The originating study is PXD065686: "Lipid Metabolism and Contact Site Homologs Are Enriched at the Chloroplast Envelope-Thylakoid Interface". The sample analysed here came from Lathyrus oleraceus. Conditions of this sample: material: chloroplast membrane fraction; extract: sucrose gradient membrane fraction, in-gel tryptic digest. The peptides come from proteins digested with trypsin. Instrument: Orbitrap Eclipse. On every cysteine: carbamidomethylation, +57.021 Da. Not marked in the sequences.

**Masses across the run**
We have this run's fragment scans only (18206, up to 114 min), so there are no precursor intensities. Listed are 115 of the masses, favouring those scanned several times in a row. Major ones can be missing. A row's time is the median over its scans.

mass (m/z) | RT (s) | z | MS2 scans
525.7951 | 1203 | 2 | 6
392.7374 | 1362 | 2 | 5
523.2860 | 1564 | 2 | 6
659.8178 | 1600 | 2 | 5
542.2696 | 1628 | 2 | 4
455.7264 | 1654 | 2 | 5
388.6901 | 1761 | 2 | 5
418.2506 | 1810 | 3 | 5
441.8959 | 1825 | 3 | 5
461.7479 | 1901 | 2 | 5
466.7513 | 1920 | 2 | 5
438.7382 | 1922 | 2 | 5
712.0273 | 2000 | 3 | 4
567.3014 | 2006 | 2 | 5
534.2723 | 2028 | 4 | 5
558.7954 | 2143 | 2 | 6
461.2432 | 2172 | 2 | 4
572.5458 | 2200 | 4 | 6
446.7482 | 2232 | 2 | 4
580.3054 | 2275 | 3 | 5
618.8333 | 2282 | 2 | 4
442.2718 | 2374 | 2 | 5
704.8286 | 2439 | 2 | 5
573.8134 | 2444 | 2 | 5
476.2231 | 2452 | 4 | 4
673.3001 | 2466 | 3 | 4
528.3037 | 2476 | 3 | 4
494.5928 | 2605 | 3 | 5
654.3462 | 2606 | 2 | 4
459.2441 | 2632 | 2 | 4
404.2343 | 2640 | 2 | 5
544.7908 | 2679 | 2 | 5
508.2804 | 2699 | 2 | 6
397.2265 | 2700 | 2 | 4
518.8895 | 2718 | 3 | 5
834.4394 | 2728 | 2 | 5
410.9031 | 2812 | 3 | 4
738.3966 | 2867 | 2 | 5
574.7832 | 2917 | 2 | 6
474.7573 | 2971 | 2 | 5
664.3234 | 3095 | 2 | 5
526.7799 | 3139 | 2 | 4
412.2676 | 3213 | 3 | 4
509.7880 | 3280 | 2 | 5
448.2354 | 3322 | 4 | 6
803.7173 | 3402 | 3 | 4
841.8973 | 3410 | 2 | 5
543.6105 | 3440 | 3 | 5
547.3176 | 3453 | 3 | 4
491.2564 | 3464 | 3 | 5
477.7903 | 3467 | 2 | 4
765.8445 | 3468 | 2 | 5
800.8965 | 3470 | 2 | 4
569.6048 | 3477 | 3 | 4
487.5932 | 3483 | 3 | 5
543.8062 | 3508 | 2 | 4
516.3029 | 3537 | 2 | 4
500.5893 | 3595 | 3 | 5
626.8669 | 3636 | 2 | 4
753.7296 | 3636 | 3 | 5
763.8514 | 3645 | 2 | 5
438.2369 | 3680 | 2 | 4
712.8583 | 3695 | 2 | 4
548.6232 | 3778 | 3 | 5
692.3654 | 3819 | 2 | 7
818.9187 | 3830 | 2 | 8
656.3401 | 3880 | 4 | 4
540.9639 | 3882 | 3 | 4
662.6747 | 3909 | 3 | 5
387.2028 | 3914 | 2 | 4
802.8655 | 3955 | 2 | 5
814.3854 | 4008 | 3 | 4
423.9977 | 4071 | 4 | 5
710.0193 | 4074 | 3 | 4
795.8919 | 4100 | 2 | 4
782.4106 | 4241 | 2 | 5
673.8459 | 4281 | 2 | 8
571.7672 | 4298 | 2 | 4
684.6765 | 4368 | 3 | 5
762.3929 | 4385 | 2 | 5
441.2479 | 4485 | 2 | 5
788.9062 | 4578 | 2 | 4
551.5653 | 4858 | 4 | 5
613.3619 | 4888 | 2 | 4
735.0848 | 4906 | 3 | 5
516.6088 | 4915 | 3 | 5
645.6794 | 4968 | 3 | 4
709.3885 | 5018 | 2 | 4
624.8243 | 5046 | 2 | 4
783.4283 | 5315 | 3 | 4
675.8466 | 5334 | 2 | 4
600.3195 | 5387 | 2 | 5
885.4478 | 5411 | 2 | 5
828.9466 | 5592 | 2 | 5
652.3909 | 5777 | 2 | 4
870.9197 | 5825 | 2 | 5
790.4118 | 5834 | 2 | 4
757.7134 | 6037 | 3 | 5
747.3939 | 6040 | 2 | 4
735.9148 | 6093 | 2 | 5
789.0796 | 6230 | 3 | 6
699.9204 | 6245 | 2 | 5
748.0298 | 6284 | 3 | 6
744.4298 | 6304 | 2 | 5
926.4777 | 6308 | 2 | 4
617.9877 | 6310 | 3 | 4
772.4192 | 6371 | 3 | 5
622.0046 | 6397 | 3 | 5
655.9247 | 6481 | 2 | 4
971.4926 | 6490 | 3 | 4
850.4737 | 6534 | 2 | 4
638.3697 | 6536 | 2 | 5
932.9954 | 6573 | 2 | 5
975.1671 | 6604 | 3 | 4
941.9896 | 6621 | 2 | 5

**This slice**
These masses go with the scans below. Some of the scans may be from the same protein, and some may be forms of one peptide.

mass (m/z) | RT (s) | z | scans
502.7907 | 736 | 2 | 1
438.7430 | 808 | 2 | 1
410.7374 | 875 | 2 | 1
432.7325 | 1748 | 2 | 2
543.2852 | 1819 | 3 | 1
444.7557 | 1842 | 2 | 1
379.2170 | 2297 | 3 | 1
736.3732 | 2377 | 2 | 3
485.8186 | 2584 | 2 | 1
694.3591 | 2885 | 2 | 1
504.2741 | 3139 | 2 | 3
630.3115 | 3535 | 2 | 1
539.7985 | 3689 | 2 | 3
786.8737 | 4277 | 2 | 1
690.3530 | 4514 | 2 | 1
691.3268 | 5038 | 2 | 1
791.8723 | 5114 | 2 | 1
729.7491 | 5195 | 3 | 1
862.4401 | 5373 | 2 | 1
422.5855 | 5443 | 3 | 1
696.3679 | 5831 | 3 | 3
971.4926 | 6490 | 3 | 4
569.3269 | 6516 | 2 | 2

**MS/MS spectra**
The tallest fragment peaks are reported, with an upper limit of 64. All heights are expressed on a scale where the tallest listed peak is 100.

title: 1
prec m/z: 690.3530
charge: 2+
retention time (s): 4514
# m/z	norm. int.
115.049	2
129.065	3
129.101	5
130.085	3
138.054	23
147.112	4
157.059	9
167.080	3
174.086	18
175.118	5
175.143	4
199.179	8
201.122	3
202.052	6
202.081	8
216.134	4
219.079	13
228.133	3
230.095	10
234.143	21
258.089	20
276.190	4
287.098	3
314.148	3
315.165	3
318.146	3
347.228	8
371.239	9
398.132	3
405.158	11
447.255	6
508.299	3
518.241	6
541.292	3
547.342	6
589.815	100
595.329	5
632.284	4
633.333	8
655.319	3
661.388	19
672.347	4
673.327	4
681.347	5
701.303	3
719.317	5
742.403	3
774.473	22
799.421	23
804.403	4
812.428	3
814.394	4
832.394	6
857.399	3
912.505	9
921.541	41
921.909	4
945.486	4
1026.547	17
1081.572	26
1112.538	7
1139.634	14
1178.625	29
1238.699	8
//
Fragment assignments:
y1 +K: 147.112
y2 +S: 234.143
y3 +I: 347.228
y5 +SL: 547.342
y6 +N: 661.388
y7 +I: 774.473
y8 +F: 921.541
y9 +C: 1081.572
y9^2: 541.292
y10 +P: 1178.625
y10^2: 589.815
y11^2 +S: 633.333
b2 +NS: 202.081
b6: 719.317
y1-H2O: 129.101
y1-NH3: 130.085
y2-H2O: 216.134
b6-H2O: 701.303
a2: 174.086
p-H2O^2: 681.347
internal-SL: 201.122
internal-IN: 228.133
internal-PC-CO: 230.095
internal-PC: 258.089
internal-INS: 315.165
internal-PCF: 405.158
internal-PCFI: 518.241
internal-PCFIN: 632.284
First choice: NSPCFINSLISK
P(correct): 0.99
Another precursor seems to contribute: AM(+15.99)VEGNDVVLNLGFSHPVR/3 at m/z 690.69, with y1 175.118, b2 219.079, b3 318.146, y3 371.239, y4 508.299, y5 595.329, y6 742.403, y7 799.421, y8 912.505, y9 1026.547, y10 1139.634, y11 1238.699

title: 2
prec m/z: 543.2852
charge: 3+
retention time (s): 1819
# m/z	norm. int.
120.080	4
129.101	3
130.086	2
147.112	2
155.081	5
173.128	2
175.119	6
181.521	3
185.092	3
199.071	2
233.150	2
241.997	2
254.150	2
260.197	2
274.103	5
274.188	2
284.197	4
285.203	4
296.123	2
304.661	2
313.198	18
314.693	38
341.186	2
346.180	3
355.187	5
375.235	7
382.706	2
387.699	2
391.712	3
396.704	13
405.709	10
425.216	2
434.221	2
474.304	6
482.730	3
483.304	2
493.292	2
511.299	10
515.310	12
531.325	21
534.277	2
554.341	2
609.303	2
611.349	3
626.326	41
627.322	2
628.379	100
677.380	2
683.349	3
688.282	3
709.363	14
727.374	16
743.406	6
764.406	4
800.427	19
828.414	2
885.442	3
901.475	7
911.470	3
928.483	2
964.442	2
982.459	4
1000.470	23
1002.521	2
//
Fragment assignments:
y1 +R: 175.119
y2 +V: 274.188
y3 +T: 375.235
y4 +V: 474.304
y5 +G: 531.325
y6 +P: 628.379
y6^2: 314.693
y7 +D: 743.406
y8 +G: 800.427
y9 +T: 901.475
y10 +T: 1002.521
b3 +RGV: 313.198
b5 +PT: 511.299
b6 +D: 626.326
b7 +T: 727.374
b8 +T: 828.414
b9 +G: 885.442
b10 +D: 1000.470
y6-NH3: 611.349
y8-H2O^2: 391.712
b5-H2O: 493.292
b6-NH3: 609.303
b6-H2O^2: 304.661
b7-H2O: 709.363
b7-H2O^2: 355.187
b8-H2O^2: 405.709
b9-H2O^2: 434.221
b10-H2O: 982.459
a3: 285.203
a5: 483.304
internal-PG: 155.081
internal-GVP: 254.150
internal-TGD: 274.103
First choice: RGVPTDTTGDPGVTVR
P(correct): 0.99

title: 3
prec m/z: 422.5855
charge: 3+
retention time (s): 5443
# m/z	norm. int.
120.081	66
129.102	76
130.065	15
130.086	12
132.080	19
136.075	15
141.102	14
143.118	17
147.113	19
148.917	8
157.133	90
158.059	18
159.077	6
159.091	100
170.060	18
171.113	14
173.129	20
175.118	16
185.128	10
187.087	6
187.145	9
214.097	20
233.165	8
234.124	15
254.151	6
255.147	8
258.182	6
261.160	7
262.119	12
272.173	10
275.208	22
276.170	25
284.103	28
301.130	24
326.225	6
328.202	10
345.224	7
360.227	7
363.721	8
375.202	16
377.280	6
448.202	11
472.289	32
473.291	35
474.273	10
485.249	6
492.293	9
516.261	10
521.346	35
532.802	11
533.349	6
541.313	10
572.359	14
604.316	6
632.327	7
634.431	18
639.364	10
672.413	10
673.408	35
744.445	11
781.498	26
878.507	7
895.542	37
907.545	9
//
Fragment assignments:
y1 +K: 147.113
y2 +K: 275.208
y4 +VF: 521.346
y5 +L: 634.431
y6 +F: 781.498
y7 +N: 895.542
y8^2 +W: 541.313
b2 +AL: 185.128
b4 +WN: 485.249
y1-H2O: 129.102
y1-NH3: 130.086
y2-NH3: 258.182
y7-NH3: 878.507
y8-NH3^2: 532.802
a2: 157.133
internal-FL-CO: 233.165
internal-NF-CO: 234.124
internal-FL: 261.160
internal-NF: 262.119
internal-FK: 276.170
internal-WN: 301.130
internal-FLV: 360.227
internal-NFL: 375.202
internal-NFLV: 474.273
imm F: 120.081
imm W: 159.091
First choice: ALWNFLVFKK
P(correct): 0.99

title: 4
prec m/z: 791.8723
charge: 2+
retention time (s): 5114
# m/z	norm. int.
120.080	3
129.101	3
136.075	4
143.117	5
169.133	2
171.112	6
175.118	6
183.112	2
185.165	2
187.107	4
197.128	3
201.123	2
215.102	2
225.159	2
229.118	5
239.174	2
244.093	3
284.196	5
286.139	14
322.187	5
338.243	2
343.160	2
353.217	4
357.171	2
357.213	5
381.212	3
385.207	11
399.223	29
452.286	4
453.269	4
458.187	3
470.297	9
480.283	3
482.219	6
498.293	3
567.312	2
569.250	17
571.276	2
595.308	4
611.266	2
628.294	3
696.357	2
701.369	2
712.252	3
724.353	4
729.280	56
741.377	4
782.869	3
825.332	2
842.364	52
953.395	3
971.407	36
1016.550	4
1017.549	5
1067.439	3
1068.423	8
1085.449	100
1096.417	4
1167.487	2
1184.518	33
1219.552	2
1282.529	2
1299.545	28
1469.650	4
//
Fragment assignments:
y1 +R: 175.118
y2 +F: 322.187
y3 +C: 482.219
y4 +S: 569.250
y5 +C: 729.280
y6 +I: 842.364
y7 +E: 971.407
y8 +N: 1085.449
y9 +V: 1184.518
y10 +D: 1299.545
y12 +GL: 1469.650
b2 +LG: 171.112
b3 +L: 284.196
b4 +D: 399.223
b5 +V: 498.293
b7 +NE: 741.377
y5-NH3: 712.252
y6-NH3: 825.332
y7-H2O: 953.395
y8-H2O: 1067.439
y8-NH3: 1068.423
y9-NH3: 1167.487
y10-NH3: 1282.529
b4-H2O: 381.212
b5-H2O: 480.283
b6-NH3: 595.308
b7-NH3: 724.353
a2: 143.117
a5: 470.297
p-H2O^2: 782.869
internal-DV-CO: 187.107
internal-LD-CO: 201.123
internal-DV: 215.102
internal-LD: 229.118
internal-NE: 244.093
internal-GLD: 286.139
internal-VNE: 343.160
internal-GLDV: 385.207
internal-DVNE: 458.187
imm F: 120.080
First choice: LGLDVNEICSCFR
P(correct): 0.99

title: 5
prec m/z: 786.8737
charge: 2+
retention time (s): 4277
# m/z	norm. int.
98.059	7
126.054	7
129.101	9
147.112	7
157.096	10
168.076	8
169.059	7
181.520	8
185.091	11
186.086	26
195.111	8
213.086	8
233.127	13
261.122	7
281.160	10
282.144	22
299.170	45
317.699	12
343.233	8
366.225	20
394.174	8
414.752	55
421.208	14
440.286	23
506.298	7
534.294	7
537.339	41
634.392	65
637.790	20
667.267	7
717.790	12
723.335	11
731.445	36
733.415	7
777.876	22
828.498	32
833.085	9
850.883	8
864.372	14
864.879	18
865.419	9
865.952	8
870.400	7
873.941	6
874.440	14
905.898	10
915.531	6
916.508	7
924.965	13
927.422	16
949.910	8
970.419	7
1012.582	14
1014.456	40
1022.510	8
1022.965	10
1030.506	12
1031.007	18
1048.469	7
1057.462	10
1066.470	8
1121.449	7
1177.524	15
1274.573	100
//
Fragment assignments:
y1 +K: 147.112
y3 +CS: 394.174
y6 +SEL: 723.335
y7 +F: 870.400
y8 +G: 927.422
y9 +S: 1014.456
y10 +Y: 1177.524
y11 +P: 1274.573
y11^2: 637.790
b2 +QG: 186.086
b3 +I: 299.170
b10: 1066.470
y1-H2O: 129.101
b2-H2O: 168.076
b2-NH3: 169.059
b3-H2O: 281.160
b3-NH3: 282.144
b10-H2O: 1048.469
p-H2O^2: 777.876
First choice: QGIPYSGFSELCSK
P(correct): 0.99

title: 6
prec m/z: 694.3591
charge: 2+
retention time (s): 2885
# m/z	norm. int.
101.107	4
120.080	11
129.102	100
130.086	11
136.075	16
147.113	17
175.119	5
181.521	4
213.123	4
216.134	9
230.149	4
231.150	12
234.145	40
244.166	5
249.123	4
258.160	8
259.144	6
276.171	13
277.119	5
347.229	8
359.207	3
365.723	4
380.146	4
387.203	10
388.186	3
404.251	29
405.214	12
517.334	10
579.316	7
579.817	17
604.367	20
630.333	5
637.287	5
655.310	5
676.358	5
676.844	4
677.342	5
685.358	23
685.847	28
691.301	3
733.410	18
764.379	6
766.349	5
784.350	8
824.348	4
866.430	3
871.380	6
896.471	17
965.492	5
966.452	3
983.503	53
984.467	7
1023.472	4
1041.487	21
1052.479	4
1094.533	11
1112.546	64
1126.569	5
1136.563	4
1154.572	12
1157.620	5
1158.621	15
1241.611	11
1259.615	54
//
Fragment assignments:
y1 +K: 147.113
y2 +S: 234.145
y3 +L: 347.229
y4 +G: 404.251
y5 +L: 517.334
y6 +S: 604.367
y7 +E: 733.410
y8 +Y: 896.471
y9 +S: 983.503
y10 +E: 1112.546
y11 +F: 1259.615
b2 +KF: 276.171
b3 +E: 405.214
b5 +SY: 655.310
b6 +E: 784.350
b7 +S: 871.380
b8 +L: 984.467
b9 +G: 1041.487
b10 +L: 1154.572
b11 +S: 1241.611
y1-H2O: 129.102
y1-NH3: 130.086
y2-H2O: 216.134
y9-H2O: 965.492
y10-H2O: 1094.533
b2-H2O: 258.160
b2-NH3: 259.144
b3-H2O: 387.203
b3-NH3: 388.186
b8-H2O: 966.452
b9-H2O: 1023.472
b10-H2O: 1136.563
a1: 101.107
p-H2O^2: 685.358
p-NH3^2: 685.847
internal-FE-CO: 249.123
internal-FE: 277.119
internal-ESY: 380.146
imm F: 120.080
imm Y: 136.075
First choice: KFESYESLGLSK
P(correct): 0.99

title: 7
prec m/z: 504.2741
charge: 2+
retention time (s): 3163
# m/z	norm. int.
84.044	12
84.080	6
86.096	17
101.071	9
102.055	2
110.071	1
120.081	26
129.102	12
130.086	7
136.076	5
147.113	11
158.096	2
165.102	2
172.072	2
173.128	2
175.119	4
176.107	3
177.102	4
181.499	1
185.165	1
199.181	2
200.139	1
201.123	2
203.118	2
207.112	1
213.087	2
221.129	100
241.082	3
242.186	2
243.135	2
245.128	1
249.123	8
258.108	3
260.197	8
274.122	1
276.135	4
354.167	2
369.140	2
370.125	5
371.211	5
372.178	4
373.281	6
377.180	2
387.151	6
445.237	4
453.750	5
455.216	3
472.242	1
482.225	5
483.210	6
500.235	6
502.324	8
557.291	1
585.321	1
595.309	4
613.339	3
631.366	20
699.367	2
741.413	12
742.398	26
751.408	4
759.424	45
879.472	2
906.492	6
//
Fragment assignments:
y1 +K: 147.113
y2 +L: 260.197
y3 +L: 373.281
y4 +E: 502.324
y5 +E: 631.366
y6 +Q: 759.424
y7 +F: 906.492
y7^2: 453.750
b2 +TF: 249.123
b3 +Q: 377.180
y1-H2O: 129.102
y1-NH3: 130.086
y2-H2O: 242.186
y6-H2O: 741.413
y6-NH3: 742.398
y6-H2O^2: 371.211
y7-NH3^2: 445.237
a2: 221.129
internal-EL: 243.135
internal-QE: 258.108
internal-FQ: 276.135
internal-EEL-H2O: 354.167
internal-QEE-H2O: 369.140
internal-EEL: 372.178
internal-QEE: 387.151
internal-QEEL: 500.235
imm E-H2O: 84.044
imm K-NH3: 84.080
imm L/I: 86.096
imm Q: 101.071
imm E: 102.055
imm F: 120.081
First choice: TFQEELLK
P(correct): 0.99

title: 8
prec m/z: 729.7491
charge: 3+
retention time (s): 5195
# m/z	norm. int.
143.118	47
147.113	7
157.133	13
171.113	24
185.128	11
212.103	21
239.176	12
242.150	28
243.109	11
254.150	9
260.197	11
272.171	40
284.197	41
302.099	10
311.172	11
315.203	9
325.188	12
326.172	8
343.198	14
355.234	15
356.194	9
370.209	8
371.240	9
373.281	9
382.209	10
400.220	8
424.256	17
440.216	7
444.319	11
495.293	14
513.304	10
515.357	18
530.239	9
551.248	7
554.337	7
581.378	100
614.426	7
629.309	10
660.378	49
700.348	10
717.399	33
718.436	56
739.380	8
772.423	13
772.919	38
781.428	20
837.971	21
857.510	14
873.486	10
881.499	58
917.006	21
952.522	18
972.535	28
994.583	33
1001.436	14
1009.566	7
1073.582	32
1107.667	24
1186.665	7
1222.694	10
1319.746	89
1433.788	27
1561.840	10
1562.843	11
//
Fragment assignments:
y2 +PR: 272.171
y3 +V: 371.240
y5 +PL: 581.378
y6 +H: 718.436
y7 +Y: 881.499
y8 +L: 994.583
y9 +L: 1107.667
y9^2: 554.337
y10 +D: 1222.694
y11 +P: 1319.746
y11^2: 660.378
y12 +N: 1433.788
y12^2: 717.399
y13 +Q: 1561.840
y13^2: 781.428
y14^2 +I: 837.971
y15^2 +A: 873.486
y16^2 +S: 917.006
y17^2 +A: 952.522
b2 +AV: 171.113
b3 +I: 284.197
b4 +A: 355.234
b6 +SA: 513.304
y13-H2O^2: 772.423
y13-NH3^2: 772.919
b5-H2O: 424.256
b6-H2O: 495.293
a2: 143.118
internal-IA-CO: 157.133
internal-IA: 185.128
internal-NP: 212.103
internal-QN: 243.109
internal-PDL: 326.172
internal-IASA: 343.198
internal-IQN: 356.194
internal-SAIQ: 400.220
internal-NPDL: 440.216
internal-PDLLYH: 739.380
y13+i: 1562.843
First choice: AVIASAIQNPDLLYHPLVPR
P(correct): 0.99
Another precursor seems to contribute: LQQCVADGELTDENVAALLK/3 at m/z 729.70, with y1 147.113, b2 242.150, y2 260.197, b3 370.209, y3 373.281, y4 444.319, y5 515.357, b4 530.239, y6 614.426, b5 629.309, b6 700.348, y8 857.510, y9 972.535, b9 1001.436, y10 1073.582, y11 1186.665

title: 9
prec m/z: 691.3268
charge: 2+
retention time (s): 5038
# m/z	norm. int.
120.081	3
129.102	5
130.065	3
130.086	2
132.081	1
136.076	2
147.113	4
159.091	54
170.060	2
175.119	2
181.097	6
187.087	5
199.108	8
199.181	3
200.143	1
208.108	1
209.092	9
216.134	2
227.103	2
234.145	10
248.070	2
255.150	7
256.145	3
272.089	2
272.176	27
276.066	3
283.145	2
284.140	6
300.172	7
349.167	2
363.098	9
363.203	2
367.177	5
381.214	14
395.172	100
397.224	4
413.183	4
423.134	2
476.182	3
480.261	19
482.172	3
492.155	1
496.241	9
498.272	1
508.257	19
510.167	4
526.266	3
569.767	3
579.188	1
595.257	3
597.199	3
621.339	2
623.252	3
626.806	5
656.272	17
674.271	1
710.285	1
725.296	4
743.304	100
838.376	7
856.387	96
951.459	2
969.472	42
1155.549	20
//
Fragment assignments:
y1 +K: 147.113
y2 +S: 234.145
y3 +F: 381.214
y4 +D: 496.241
y5 +C: 656.272
y6 +S: 743.304
y7 +L: 856.387
y8 +L: 969.472
y9 +W: 1155.549
y10^2 +P: 626.806
b2 +EP: 227.103
b3 +W: 413.183
b4 +L: 526.266
y1-H2O: 129.102
y1-NH3: 130.086
y2-H2O: 216.134
y3-H2O: 363.203
y6-H2O: 725.296
y7-H2O: 838.376
y8-H2O: 951.459
y9-NH3^2: 569.767
b2-H2O: 209.092
b3-H2O: 395.172
b4-H2O: 508.257
b5-H2O: 621.339
a2: 199.108
a4: 498.272
internal-SC: 248.070
internal-PW-CO: 256.145
internal-WL-CO: 272.176
internal-CD: 276.066
internal-PW: 284.140
internal-WL: 300.172
internal-SCD: 363.098
internal-PWL: 397.224
internal-CDF: 423.134
internal-LSCD: 476.182
internal-SCDF: 510.167
imm F: 120.081
imm W: 159.091
First choice: EPWLLSCDFSK
P(correct): 0.99

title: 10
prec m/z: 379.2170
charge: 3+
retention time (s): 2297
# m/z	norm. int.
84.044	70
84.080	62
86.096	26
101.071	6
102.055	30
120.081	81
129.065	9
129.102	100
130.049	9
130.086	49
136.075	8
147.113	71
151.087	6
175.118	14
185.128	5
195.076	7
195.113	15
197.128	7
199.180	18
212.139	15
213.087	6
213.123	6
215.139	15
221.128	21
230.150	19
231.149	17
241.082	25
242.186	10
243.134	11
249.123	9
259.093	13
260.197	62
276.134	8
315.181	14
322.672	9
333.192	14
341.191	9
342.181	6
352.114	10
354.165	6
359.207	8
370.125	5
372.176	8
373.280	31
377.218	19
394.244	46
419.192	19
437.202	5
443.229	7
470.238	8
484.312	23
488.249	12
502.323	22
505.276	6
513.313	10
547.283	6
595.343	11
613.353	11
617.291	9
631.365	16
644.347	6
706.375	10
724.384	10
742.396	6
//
Against scan 7, the neutral mass is about 128.10 Da heavier. Recurring here: scan 7's y1, y2, y3, y4 and y5. Moved by the same mass: scan 7's b2 to 377.218 (b3 here), b3 to 505.276 (b4 here).
Fragment assignments:
y1 +K: 147.113
y2 +L: 260.197
y3 +L: 373.280
y4 +E: 502.323
y5 +E: 631.365
b2 +KT: 230.150
b3 +F: 377.218
b4 +Q: 505.276
y1-H2O: 129.102
y1-NH3: 130.086
y2-H2O: 242.186
y4-H2O: 484.312
y5-H2O: 613.353
y6-NH3: 742.396
b2-H2O: 212.139
b2-NH3: 213.123
b3-H2O: 359.207
b4-NH3: 488.249
b5-NH3: 617.291
internal-EL-CO: 215.139
internal-TF-CO: 221.128
internal-EE-H2O: 241.082
internal-EL: 243.134
internal-TF: 249.123
internal-EE: 259.093
internal-FQ: 276.134
internal-EEL-H2O: 354.165
internal-EEL: 372.176
imm E-H2O: 84.044
imm K-NH3: 84.080
imm L/I: 86.096
imm Q: 101.071
imm E: 102.055
imm F: 120.081
First choice: KTFQEELLK
P(correct): 0.99

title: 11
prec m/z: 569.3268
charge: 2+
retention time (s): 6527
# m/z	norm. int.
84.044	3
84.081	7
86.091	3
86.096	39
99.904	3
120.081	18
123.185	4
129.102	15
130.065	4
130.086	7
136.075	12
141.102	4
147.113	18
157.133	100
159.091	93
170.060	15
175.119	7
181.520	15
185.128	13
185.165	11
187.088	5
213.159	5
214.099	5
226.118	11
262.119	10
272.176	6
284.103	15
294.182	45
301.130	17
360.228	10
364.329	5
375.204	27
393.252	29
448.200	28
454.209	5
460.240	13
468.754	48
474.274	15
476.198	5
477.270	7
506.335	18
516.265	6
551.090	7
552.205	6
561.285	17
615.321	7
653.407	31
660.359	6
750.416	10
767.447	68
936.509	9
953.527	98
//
Against scan 3, the neutral mass is about 128.10 Da lighter. Shared peaks include that scan's b2 and y1. Moved by the same mass, divided by the ion's charge: that scan's y4 to 393.252 (y3 here), y5 to 506.335 (y4 here), y6 to 653.407 (y5 here), y7 to 767.447 (y6 here), y8^2 to 477.270 (y7^2 here).
Fragment assignments:
y1 +K: 147.113
y2 +F: 294.182
y3 +V: 393.252
y4 +L: 506.335
y5 +F: 653.407
y6 +N: 767.447
y7 +W: 953.527
y7^2: 477.270
b2 +AL: 185.128
y1-H2O: 129.102
y1-NH3: 130.086
y6-NH3: 750.416
y7-NH3: 936.509
y7-NH3^2: 468.754
a2: 157.133
internal-LV-CO: 185.165
internal-LV: 213.159
internal-NF: 262.119
internal-WN: 301.130
internal-FLV: 360.228
internal-NFL: 375.204
internal-WNF: 448.200
internal-NFLV: 474.274
internal-LWNF: 561.285
imm K-NH3: 84.081
imm L/I: 86.096
imm F: 120.081
imm W: 159.091
First choice: ALWNFLVFK
P(correct): 0.99

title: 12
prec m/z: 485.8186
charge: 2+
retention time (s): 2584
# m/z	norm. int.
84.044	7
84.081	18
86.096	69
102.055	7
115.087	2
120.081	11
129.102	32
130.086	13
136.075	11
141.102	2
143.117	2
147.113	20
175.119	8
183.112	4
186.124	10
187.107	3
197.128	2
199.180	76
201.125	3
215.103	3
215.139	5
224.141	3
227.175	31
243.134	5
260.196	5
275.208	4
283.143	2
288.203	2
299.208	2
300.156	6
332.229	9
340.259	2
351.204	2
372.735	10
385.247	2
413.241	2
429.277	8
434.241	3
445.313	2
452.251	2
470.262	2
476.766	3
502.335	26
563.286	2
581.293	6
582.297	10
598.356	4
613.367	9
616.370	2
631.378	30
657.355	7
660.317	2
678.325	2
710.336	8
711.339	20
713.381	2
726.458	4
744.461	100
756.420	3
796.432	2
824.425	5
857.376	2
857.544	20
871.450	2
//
Fragment assignments:
y1 +K: 147.113
y2 +K: 275.208
y3 +G: 332.229
y4 +L: 445.313
y5 +G: 502.335
y6 +E: 631.378
y7 +L: 744.461
y7^2: 372.735
y8 +L: 857.544
y8^2: 429.277
b2 +LL: 227.175
b3 +L: 340.259
y1-H2O: 129.102
y1-NH3: 130.086
y6-H2O: 613.367
a2: 199.180
internal-GK: 186.124
internal-LE-CO: 215.139
internal-LE: 243.134
internal-LGK: 299.208
internal-LEG: 300.156
internal-LLEG: 413.241
imm E-H2O: 84.044
imm K-NH3: 84.081
imm L/I: 86.096
imm E: 102.055
First choice: LLLEGLGKK
P(correct): 0.99

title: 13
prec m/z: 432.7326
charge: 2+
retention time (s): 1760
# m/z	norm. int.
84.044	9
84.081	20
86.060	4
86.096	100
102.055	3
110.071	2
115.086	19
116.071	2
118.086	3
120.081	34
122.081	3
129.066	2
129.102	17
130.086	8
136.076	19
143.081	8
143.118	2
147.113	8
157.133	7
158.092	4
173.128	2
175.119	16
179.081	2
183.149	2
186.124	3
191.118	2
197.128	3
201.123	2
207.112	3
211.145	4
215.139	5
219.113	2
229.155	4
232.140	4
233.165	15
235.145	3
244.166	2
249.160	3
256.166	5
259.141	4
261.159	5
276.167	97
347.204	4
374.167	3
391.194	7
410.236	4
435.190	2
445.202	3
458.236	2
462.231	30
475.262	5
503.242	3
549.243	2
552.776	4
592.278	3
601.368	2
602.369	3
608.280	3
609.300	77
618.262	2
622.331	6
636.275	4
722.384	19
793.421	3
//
Fragment assignments:
y1 +R: 175.119
y2 +T: 276.167
y3 +D: 391.194
y4 +A: 462.231
y5 +F: 609.300
y6 +I: 722.384
y7 +A: 793.421
b2 +AA: 143.081
b3 +I: 256.166
y1-NH3: 158.092
y2-NH3: 259.141
y3-NH3: 374.167
y4-NH3: 445.202
y5-NH3: 592.278
a2: 115.086
internal-FA-CO: 191.118
internal-FA: 219.113
internal-IF-CO: 233.165
internal-IF: 261.159
internal-FADT: 435.190
imm L/I: 86.096
imm F: 120.081
First choice: AAIFADTR
P(correct): 0.99

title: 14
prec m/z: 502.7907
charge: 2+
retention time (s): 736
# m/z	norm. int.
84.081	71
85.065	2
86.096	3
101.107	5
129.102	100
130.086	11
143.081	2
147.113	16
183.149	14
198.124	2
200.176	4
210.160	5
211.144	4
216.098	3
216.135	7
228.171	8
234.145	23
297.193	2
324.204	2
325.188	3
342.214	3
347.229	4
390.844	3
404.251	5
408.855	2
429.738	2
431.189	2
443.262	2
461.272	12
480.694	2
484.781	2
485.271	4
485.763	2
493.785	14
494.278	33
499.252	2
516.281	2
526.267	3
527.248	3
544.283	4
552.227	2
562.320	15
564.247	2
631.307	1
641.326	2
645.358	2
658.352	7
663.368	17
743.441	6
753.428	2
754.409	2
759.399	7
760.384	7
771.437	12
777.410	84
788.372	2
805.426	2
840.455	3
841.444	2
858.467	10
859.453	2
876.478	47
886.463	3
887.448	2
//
Fragment assignments:
y1 +K: 147.113
y2 +S: 234.145
y3 +L: 347.229
y4 +G: 404.251
y5 +G: 461.272
y6 +T: 562.320
y7 +T: 663.368
y8 +N: 777.410
y9 +V: 876.478
b2 +KV: 228.171
b3 +N: 342.214
b4 +T: 443.262
b7 +TGG: 658.352
b8 +L: 771.437
b9 +S: 858.467
b9^2: 429.738
y1-H2O: 129.102
y1-NH3: 130.086
y2-H2O: 216.135
y7-H2O: 645.358
y8-H2O: 759.399
y8-NH3: 760.384
y9-NH3: 859.453
b2-H2O: 210.160
b2-NH3: 211.144
b3-H2O: 324.204
b3-NH3: 325.188
b7-NH3: 641.326
b8-H2O: 753.428
b8-NH3: 754.409
b9-H2O: 840.455
b9-NH3: 841.444
a1: 101.107
a2: 200.176
a8: 743.441
p-H2O^2: 493.785
p-NH3^2: 494.278
internal-NT: 216.098
imm K-NH3: 84.081
imm L/I: 86.096
First choice: KVNTTGGLSK
P(correct): 0.99

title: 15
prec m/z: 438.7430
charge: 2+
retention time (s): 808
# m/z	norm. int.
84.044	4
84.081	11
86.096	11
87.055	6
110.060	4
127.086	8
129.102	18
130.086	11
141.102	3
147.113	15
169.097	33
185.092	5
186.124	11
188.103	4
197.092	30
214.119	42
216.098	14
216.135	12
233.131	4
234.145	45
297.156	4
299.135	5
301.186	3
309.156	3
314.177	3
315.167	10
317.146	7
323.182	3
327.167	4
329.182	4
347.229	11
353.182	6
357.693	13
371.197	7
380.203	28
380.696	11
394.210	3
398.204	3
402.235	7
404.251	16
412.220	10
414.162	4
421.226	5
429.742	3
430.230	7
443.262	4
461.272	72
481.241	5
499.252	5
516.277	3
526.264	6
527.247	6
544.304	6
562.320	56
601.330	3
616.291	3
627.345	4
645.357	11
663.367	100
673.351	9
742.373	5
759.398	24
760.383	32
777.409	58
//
Relative to scan 14, this peptide measures about 128.10 Da lighter. Recurring here: that scan's y1, y2, y3, y4, y5, y6, y7 and y8. Shifted by that mass: that scan's b3 to 214.119 (b2 here), b4 to 315.167 (b3 here).
Fragment assignments:
y1 +K: 147.113
y2 +S: 234.145
y3 +L: 347.229
y4 +G: 404.251
y5 +G: 461.272
y6 +T: 562.320
y7 +T: 663.367
y8 +N: 777.409
b2 +VN: 214.119
b3 +T: 315.167
y1-H2O: 129.102
y1-NH3: 130.086
y2-H2O: 216.135
y5-H2O: 443.262
y6-H2O: 544.304
y7-H2O: 645.357
y7-H2O^2: 323.182
y8-H2O: 759.398
y8-NH3: 760.383
y8-H2O^2: 380.203
y8-NH3^2: 380.696
b2-NH3: 197.092
b3-H2O: 297.156
b4-H2O: 398.204
a2: 186.124
p-H2O^2: 429.742
p-NH3^2: 430.230
internal-NT-CO: 188.103
internal-NT: 216.098
internal-NTT-H2O: 299.135
internal-NTT: 317.146
internal-TGGL: 329.182
imm K-NH3: 84.081
imm L/I: 86.096
imm N: 87.055
First choice: VNTTGGLSK
P(correct): 0.99

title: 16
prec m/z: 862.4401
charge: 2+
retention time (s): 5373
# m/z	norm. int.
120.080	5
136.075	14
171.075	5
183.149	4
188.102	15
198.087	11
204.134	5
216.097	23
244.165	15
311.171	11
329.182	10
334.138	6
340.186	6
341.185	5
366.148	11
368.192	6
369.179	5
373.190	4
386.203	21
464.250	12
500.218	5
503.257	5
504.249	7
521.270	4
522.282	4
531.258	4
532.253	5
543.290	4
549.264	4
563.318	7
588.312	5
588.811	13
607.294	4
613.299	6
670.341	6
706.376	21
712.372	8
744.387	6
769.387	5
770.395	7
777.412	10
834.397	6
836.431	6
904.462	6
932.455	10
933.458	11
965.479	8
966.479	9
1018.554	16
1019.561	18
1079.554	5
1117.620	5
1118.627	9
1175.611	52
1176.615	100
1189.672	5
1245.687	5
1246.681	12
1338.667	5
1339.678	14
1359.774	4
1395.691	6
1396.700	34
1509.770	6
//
Fragment assignments:
y2 +PK: 244.165
y4 +GY: 464.250
y5 +V: 563.318
y7 +CL: 836.431
y8 +E: 965.479
y10 +PI: 1175.611
y10^2: 588.312
y11 +Y: 1338.667
y12 +G: 1395.691
b2 +NT: 216.097
b3 +L: 329.182
b4 +G: 386.203
b5 +Y: 549.264
b2-H2O: 198.087
b3-H2O: 311.171
b4-H2O: 368.192
b4-NH3: 369.179
b5-H2O: 531.258
a2: 188.102
a5: 521.270
internal-PIE: 340.186
internal-CLV: 373.190
internal-PIEC: 500.218
internal-PIECL: 613.299
internal-PIECLV: 712.372
imm Y: 136.075
y8+i: 966.479
First choice: NTLGYPIECLVGYPK
P(correct): 0.99
Another precursor seems to contribute: FAM(+15.99)LGAVGAIAPEYLGK/2 at m/z 862.46, with y2 204.134, b3 366.148, b6 607.294, y6 706.376, y7 777.412, y10 1018.554, y11 1117.620, y13 1245.687

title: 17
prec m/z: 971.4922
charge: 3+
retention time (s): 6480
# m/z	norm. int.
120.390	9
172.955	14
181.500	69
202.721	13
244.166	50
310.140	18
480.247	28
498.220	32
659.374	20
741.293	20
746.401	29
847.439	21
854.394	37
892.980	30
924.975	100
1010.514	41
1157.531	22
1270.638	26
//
Fragment assignments:
y2 +PK: 244.166
y7: 659.374
y8 +S: 746.401
y9 +T: 847.439
y10 +Y: 1010.514
y11 +M(+15.99): 1157.531
y12 +I: 1270.638
y18^2: 924.975
b7: 741.293
b8 +L: 854.394
y18-CH4SO^2: 892.980
internal-PPD: 310.140
internal-PPDVA: 480.247
internal-PVDAD: 498.220
First choice: ENPVDADLPLPPDVAVIM(+15.99)YTSGSTGLPK
P(correct): 0.90

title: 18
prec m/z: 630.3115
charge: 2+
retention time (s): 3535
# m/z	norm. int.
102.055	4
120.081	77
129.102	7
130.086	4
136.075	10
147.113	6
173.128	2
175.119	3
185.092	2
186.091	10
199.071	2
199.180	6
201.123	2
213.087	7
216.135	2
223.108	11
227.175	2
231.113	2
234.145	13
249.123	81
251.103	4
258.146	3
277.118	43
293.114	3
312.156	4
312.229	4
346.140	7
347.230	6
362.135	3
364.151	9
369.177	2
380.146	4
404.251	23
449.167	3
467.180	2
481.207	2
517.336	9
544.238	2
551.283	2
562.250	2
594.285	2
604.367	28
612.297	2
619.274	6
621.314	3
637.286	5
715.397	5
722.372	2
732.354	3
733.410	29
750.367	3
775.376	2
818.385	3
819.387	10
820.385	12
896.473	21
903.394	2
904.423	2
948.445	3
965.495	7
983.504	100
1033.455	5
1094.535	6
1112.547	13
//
Relative to scan 6, the neutral mass is about 128.10 Da lighter. Recurring here: that scan's y3, y4, y5, y6, y7, y8, y9 and y10. Moved by the same mass: that scan's b3 to 277.118 (b2 here).
Fragment assignments:
y1 +K: 147.113
y2 +S: 234.145
y3 +L: 347.230
y4 +G: 404.251
y5 +L: 517.336
y6 +S: 604.367
y7 +E: 733.410
y8 +Y: 896.473
y9 +S: 983.504
y10 +E: 1112.547
b2 +FE: 277.118
b3 +S: 364.151
y1-H2O: 129.102
y1-NH3: 130.086
y2-H2O: 216.135
y7-H2O: 715.397
y9-H2O: 965.495
y10-H2O: 1094.535
b3-H2O: 346.140
a2: 249.123
internal-SL-CO: 173.128
internal-SL: 201.123
internal-SY-CO: 223.108
internal-SY: 251.103
internal-SLG: 258.146
internal-YE: 293.114
internal-ESY-H2O: 362.135
internal-ESY: 380.146
internal-SYES: 467.180
imm E: 102.055
imm F: 120.081
imm Y: 136.075
First choice: FESYESLGLSK
P(correct): 0.99

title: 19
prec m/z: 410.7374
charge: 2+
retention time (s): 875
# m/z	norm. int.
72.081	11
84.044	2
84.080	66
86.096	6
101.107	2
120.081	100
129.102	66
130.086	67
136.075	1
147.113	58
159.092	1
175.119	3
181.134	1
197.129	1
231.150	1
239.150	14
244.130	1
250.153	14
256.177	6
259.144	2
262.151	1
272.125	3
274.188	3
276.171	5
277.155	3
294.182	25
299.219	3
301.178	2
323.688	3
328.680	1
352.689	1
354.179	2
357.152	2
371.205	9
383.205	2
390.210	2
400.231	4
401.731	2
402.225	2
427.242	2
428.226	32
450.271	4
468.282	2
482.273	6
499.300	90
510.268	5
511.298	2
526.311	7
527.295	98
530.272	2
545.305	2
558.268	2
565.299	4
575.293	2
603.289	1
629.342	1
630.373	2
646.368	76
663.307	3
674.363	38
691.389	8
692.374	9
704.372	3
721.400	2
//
Fragment assignments:
y1 +K: 147.113
y2 +F: 294.182
y4 +GV: 450.271
y5 +D: 565.299
y6 +R: 721.400
b2 +VR: 256.177
b3 +D: 371.205
b4 +G: 428.226
b5 +V: 527.295
b6 +F: 674.363
y1-H2O: 129.102
y1-NH3: 130.086
y2-H2O: 276.171
y2-NH3: 277.155
y6-NH3: 704.372
y6-NH3^2: 352.689
b2-NH3: 239.150
b3-NH3: 354.179
b5-NH3: 510.268
b6-H2O^2: 328.680
a4: 400.231
a5: 499.300
a6: 646.368
p-H2O^2: 401.731
p-NH3^2: 402.225
internal-DGV: 272.125
imm V: 72.081
imm K-NH3: 84.080
imm K: 101.107
imm F: 120.081
First choice: VRDGVFK
P(correct): 0.99

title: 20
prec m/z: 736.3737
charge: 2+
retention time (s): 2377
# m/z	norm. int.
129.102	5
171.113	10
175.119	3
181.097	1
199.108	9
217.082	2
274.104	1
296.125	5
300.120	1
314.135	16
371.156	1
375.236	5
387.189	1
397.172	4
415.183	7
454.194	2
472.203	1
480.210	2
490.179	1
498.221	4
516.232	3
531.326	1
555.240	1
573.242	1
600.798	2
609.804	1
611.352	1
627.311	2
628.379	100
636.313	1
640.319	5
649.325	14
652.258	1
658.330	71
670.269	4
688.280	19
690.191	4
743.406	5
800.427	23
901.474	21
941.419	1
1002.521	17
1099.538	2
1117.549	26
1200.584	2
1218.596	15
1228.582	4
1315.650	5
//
Relative to scan 2, this peptide measures about 156.10 Da lighter. Recurring here: that scan's y1, y3, y5, y6, y7, y8, y9 and y10.
Fragment assignments:
y1 +R: 175.119
y3 +TV: 375.236
y5 +GV: 531.326
y6 +P: 628.379
y7 +D: 743.406
y8 +G: 800.427
y9 +T: 901.474
y10 +T: 1002.521
y11 +D: 1117.549
y12 +T: 1218.596
y12^2: 609.804
y13 +P: 1315.650
y13^2: 658.330
b10: 941.419
y6-NH3: 611.352
y11-H2O: 1099.538
y12-H2O: 1200.584
y12-H2O^2: 600.798
y13-H2O^2: 649.325
a2: 129.102
internal-PT-CO: 171.113
internal-PT-H2O: 181.097
internal-PT: 199.108
internal-TD: 217.082
internal-TGD: 274.104
internal-PTD-H2O: 296.125
internal-PTD: 314.135
internal-TGDP: 371.156
internal-PTDT: 415.183
internal-PTDTT: 516.232
First choice: GVPTDTTGDPGVTVR
P(correct): 0.99

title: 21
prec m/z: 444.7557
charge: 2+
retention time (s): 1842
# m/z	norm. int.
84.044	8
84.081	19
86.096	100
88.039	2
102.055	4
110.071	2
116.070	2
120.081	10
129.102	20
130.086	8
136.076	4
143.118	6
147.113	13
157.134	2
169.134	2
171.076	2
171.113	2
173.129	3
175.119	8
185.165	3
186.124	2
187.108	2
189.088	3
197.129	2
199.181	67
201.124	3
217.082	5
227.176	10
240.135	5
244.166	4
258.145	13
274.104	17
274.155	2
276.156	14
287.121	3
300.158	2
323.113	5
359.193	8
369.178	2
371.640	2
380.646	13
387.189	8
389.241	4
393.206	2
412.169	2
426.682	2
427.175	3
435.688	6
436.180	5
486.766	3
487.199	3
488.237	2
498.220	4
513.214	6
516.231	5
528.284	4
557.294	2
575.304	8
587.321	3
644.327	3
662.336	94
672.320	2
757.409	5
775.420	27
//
Fragment assignments:
y1 +K: 147.113
y2 +E: 276.156
y3 +L: 389.241
y5 +EG: 575.304
y6 +S: 662.336
y7 +L: 775.420
b2 +LL: 227.176
y1-H2O: 129.102
y1-NH3: 130.086
y2-H2O: 258.145
y5-H2O: 557.294
y6-H2O: 644.327
y7-H2O: 757.409
a2: 199.181
internal-GL-CO: 143.118
internal-GL: 171.113
internal-LS-CO: 173.129
internal-SE-CO: 189.088
internal-LS: 201.124
internal-SE: 217.082
internal-SEG: 274.104
internal-EGL: 300.158
internal-LSEG: 387.189
imm E-H2O: 84.044
imm K-NH3: 84.081
imm L/I: 86.096
imm E: 102.055
First choice: LLSEGLEK
P(correct): 0.99

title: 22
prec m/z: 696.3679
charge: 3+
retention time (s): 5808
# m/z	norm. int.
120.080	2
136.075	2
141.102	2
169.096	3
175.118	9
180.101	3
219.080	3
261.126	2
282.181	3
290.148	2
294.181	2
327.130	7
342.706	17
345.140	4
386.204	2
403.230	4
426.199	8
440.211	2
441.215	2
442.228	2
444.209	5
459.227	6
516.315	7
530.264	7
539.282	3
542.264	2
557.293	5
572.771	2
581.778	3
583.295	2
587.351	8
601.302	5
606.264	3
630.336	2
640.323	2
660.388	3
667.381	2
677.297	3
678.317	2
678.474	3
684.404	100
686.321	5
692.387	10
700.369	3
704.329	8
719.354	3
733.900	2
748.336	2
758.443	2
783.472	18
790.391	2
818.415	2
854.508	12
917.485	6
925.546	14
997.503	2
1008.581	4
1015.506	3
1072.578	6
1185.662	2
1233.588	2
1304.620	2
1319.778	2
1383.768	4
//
Fragment assignments:
y1 +R: 175.118
y2 +D: 290.148
y3 +L: 403.230
y4 +I: 516.315
y5 +A: 587.351
y5^2: 294.181
y6 +P: 684.404
y6^2: 342.706
y7 +V: 783.472
y8 +A: 854.508
y9 +A: 925.546
y10 +M(+15.99): 1072.578
y11 +L: 1185.662
y13 +PT: 1383.768
y13^2: 692.387
b4: 345.140
b5 +V: 444.209
b6 +L: 557.293
b7 +M(+15.99): 704.329
b10 +PTL: 1015.506
b12 +M(+15.99)A: 1233.588
b13 +A: 1304.620
y3-NH3: 386.204
y6-NH3: 667.381
y10-CH4SO: 1008.581
y13-CH4SO^2: 660.388
b4-H2O: 327.130
b5-H2O: 426.199
b6-H2O: 539.282
b7-H2O: 686.321
b10-H2O: 997.503
internal-PA-CO: 141.102
internal-PA: 169.096
internal-M(+15.99)A: 219.080
internal-LM(+15.99): 261.126
internal-PAI: 282.181
internal-LM(+15.99)PT: 459.227
internal-PTLM(+15.99)A: 530.264
internal-PTLM(+15.99)AA: 601.302
First choice: GDATVLM(+15.99)PTLM(+15.99)AAVPAILDR
P(correct): 0.99

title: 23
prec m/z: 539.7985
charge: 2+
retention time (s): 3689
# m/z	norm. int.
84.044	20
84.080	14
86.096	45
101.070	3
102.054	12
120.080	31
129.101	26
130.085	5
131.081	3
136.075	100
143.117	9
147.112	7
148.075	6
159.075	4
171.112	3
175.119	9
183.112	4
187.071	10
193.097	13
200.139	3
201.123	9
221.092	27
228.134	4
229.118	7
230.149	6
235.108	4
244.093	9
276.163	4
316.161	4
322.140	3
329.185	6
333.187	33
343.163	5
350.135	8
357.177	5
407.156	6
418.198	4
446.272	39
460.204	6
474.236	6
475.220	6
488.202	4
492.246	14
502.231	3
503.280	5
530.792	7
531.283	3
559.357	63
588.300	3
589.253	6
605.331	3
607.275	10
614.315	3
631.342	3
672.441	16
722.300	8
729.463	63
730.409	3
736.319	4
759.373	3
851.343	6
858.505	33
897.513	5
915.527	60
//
Fragment assignments:
y1 +R: 175.119
y2 +T: 276.163
y3 +G: 333.187
y4 +L: 446.272
y5 +L: 559.357
y6 +L: 672.441
y7 +G: 729.463
y8 +E: 858.505
y9 +G: 915.527
b2 +YG: 221.092
b3 +E: 350.135
b4 +G: 407.156
y3-NH3: 316.161
y9-H2O: 897.513
b5-H2O: 502.231
a2: 193.097
a3: 322.140
p-H2O^2: 530.792
p-NH3^2: 531.283
internal-GT-CO: 131.081
internal-GL-CO: 143.117
internal-GT: 159.075
internal-GL: 171.112
internal-GEG: 244.093
imm E-H2O: 84.044
imm L/I: 86.096
imm E: 102.054
imm Y: 136.075
First choice: YGEGLLLGTR
P(correct): 0.99
Another precursor seems to contribute: EGAVTGGPAFVQAVGEK/3 at m/z 539.61, with y1 147.112, b2 187.071, b4 357.177, y5 503.280, y6 631.342, y7 730.409

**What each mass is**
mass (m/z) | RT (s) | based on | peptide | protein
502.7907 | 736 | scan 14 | KVNTTGGLSK | Long chain acyl-CoA synthetase 9 (A0A9D5A3T3)
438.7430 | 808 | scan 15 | VNTTGGLSK | Long chain acyl-CoA synthetase 9 (A0A9D5A3T3)
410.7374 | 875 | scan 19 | VRDGVFK | Long chain acyl-CoA synthetase 9 (A0A9D5A3T3)
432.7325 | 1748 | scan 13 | AAIFADTR | Long chain acyl-CoA synthetase 9 (A0A9D5A3T3)
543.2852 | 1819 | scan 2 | RGVPTDTTGDPGVTVR | Long chain acyl-CoA synthetase 9 (A0A9D5A3T3)
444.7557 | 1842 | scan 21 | LLSEGLEK | a variant or close relative of Uncharacterized protein (A0A9D5B382)
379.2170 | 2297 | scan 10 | KTFQEELLK | Long chain acyl-CoA synthetase 9 (A0A9D5A3T3)
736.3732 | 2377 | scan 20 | GVPTDTTGDPGVTVR | Long chain acyl-CoA synthetase 9 (A0A9D5A3T3)
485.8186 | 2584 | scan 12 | LLLEGLGKK | Uncharacterized protein (A0A9D5B382)
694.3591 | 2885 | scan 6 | KFESYESLGLSK | Uncharacterized protein (A0A9D5B382)
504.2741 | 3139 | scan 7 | TFQEELLK | Long chain acyl-CoA synthetase 9 (A0A9D5A3T3)
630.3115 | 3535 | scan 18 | FESYESLGLSK | Uncharacterized protein (A0A9D5B382)
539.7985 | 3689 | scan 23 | YGEGLLLGTR | Long chain acyl-CoA synthetase 9 (A0A9D5A3T3)
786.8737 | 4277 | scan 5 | QGIPYSGFSELCSK | Long chain acyl-CoA synthetase 9 (A0A9D5A3T3)
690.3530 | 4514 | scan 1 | NSPCFINSLISK | Uncharacterized protein (A0A9D5B382)
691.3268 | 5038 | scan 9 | EPWLLSCDFSK | mTERF protein (A0A9D5GYV8)
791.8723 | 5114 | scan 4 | LGLDVNEICSCFR | a variant or close relative of Uncharacterized protein (A0A9D5B382)
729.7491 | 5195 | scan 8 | AVIASAIQNPDLLYHPLVPR | mTERF protein (A0A9D5GYV8)
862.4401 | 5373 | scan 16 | NTLGYPIECLVGYPK | Uncharacterized protein (A0A9D5B382)
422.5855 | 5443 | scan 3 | ALWNFLVFKK | Long chain acyl-CoA synthetase 9 (A0A9D5A3T3)
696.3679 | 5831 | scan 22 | GDATVLM(+15.99)PTLM(+15.99)AAVPAILDR | Long chain acyl-CoA synthetase 9 (A0A9D5A3T3)
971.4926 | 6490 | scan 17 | ENPVDADLPLPPDVAVIM(+15.99)YTSGSTGLPK | Long chain acyl-CoA synthetase 9 (A0A9D5A3T3)
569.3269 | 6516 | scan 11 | ALWNFLVFK | Long chain acyl-CoA synthetase 9 (A0A9D5A3T3)

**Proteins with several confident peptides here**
- Scans 1, 4, 6, 12, 16, 18 and 21: 7 peptides of Uncharacterized protein (KIW84_020886, A0A9D5B382) or of its close relatives.
- Scans 2, 3, 5, 7, 10, 11, 13, 14, 15, 17, 19, 20, 22 and 23: 14 peptides of Long chain acyl-CoA synthetase 9 (KIW84_061175, A0A9D5A3T3). These scans cover residues 26-41, 70-79, 133-140, 236-263, 338-374, 401-410, 613-626 and 682-690 of its 694 residues.
- Scans 8 and 9: 2 peptides of mTERF protein (KIW84_014242, A0A9D5GYV8). These scans cover residues 92-102 and 156-175 of its 375 residues.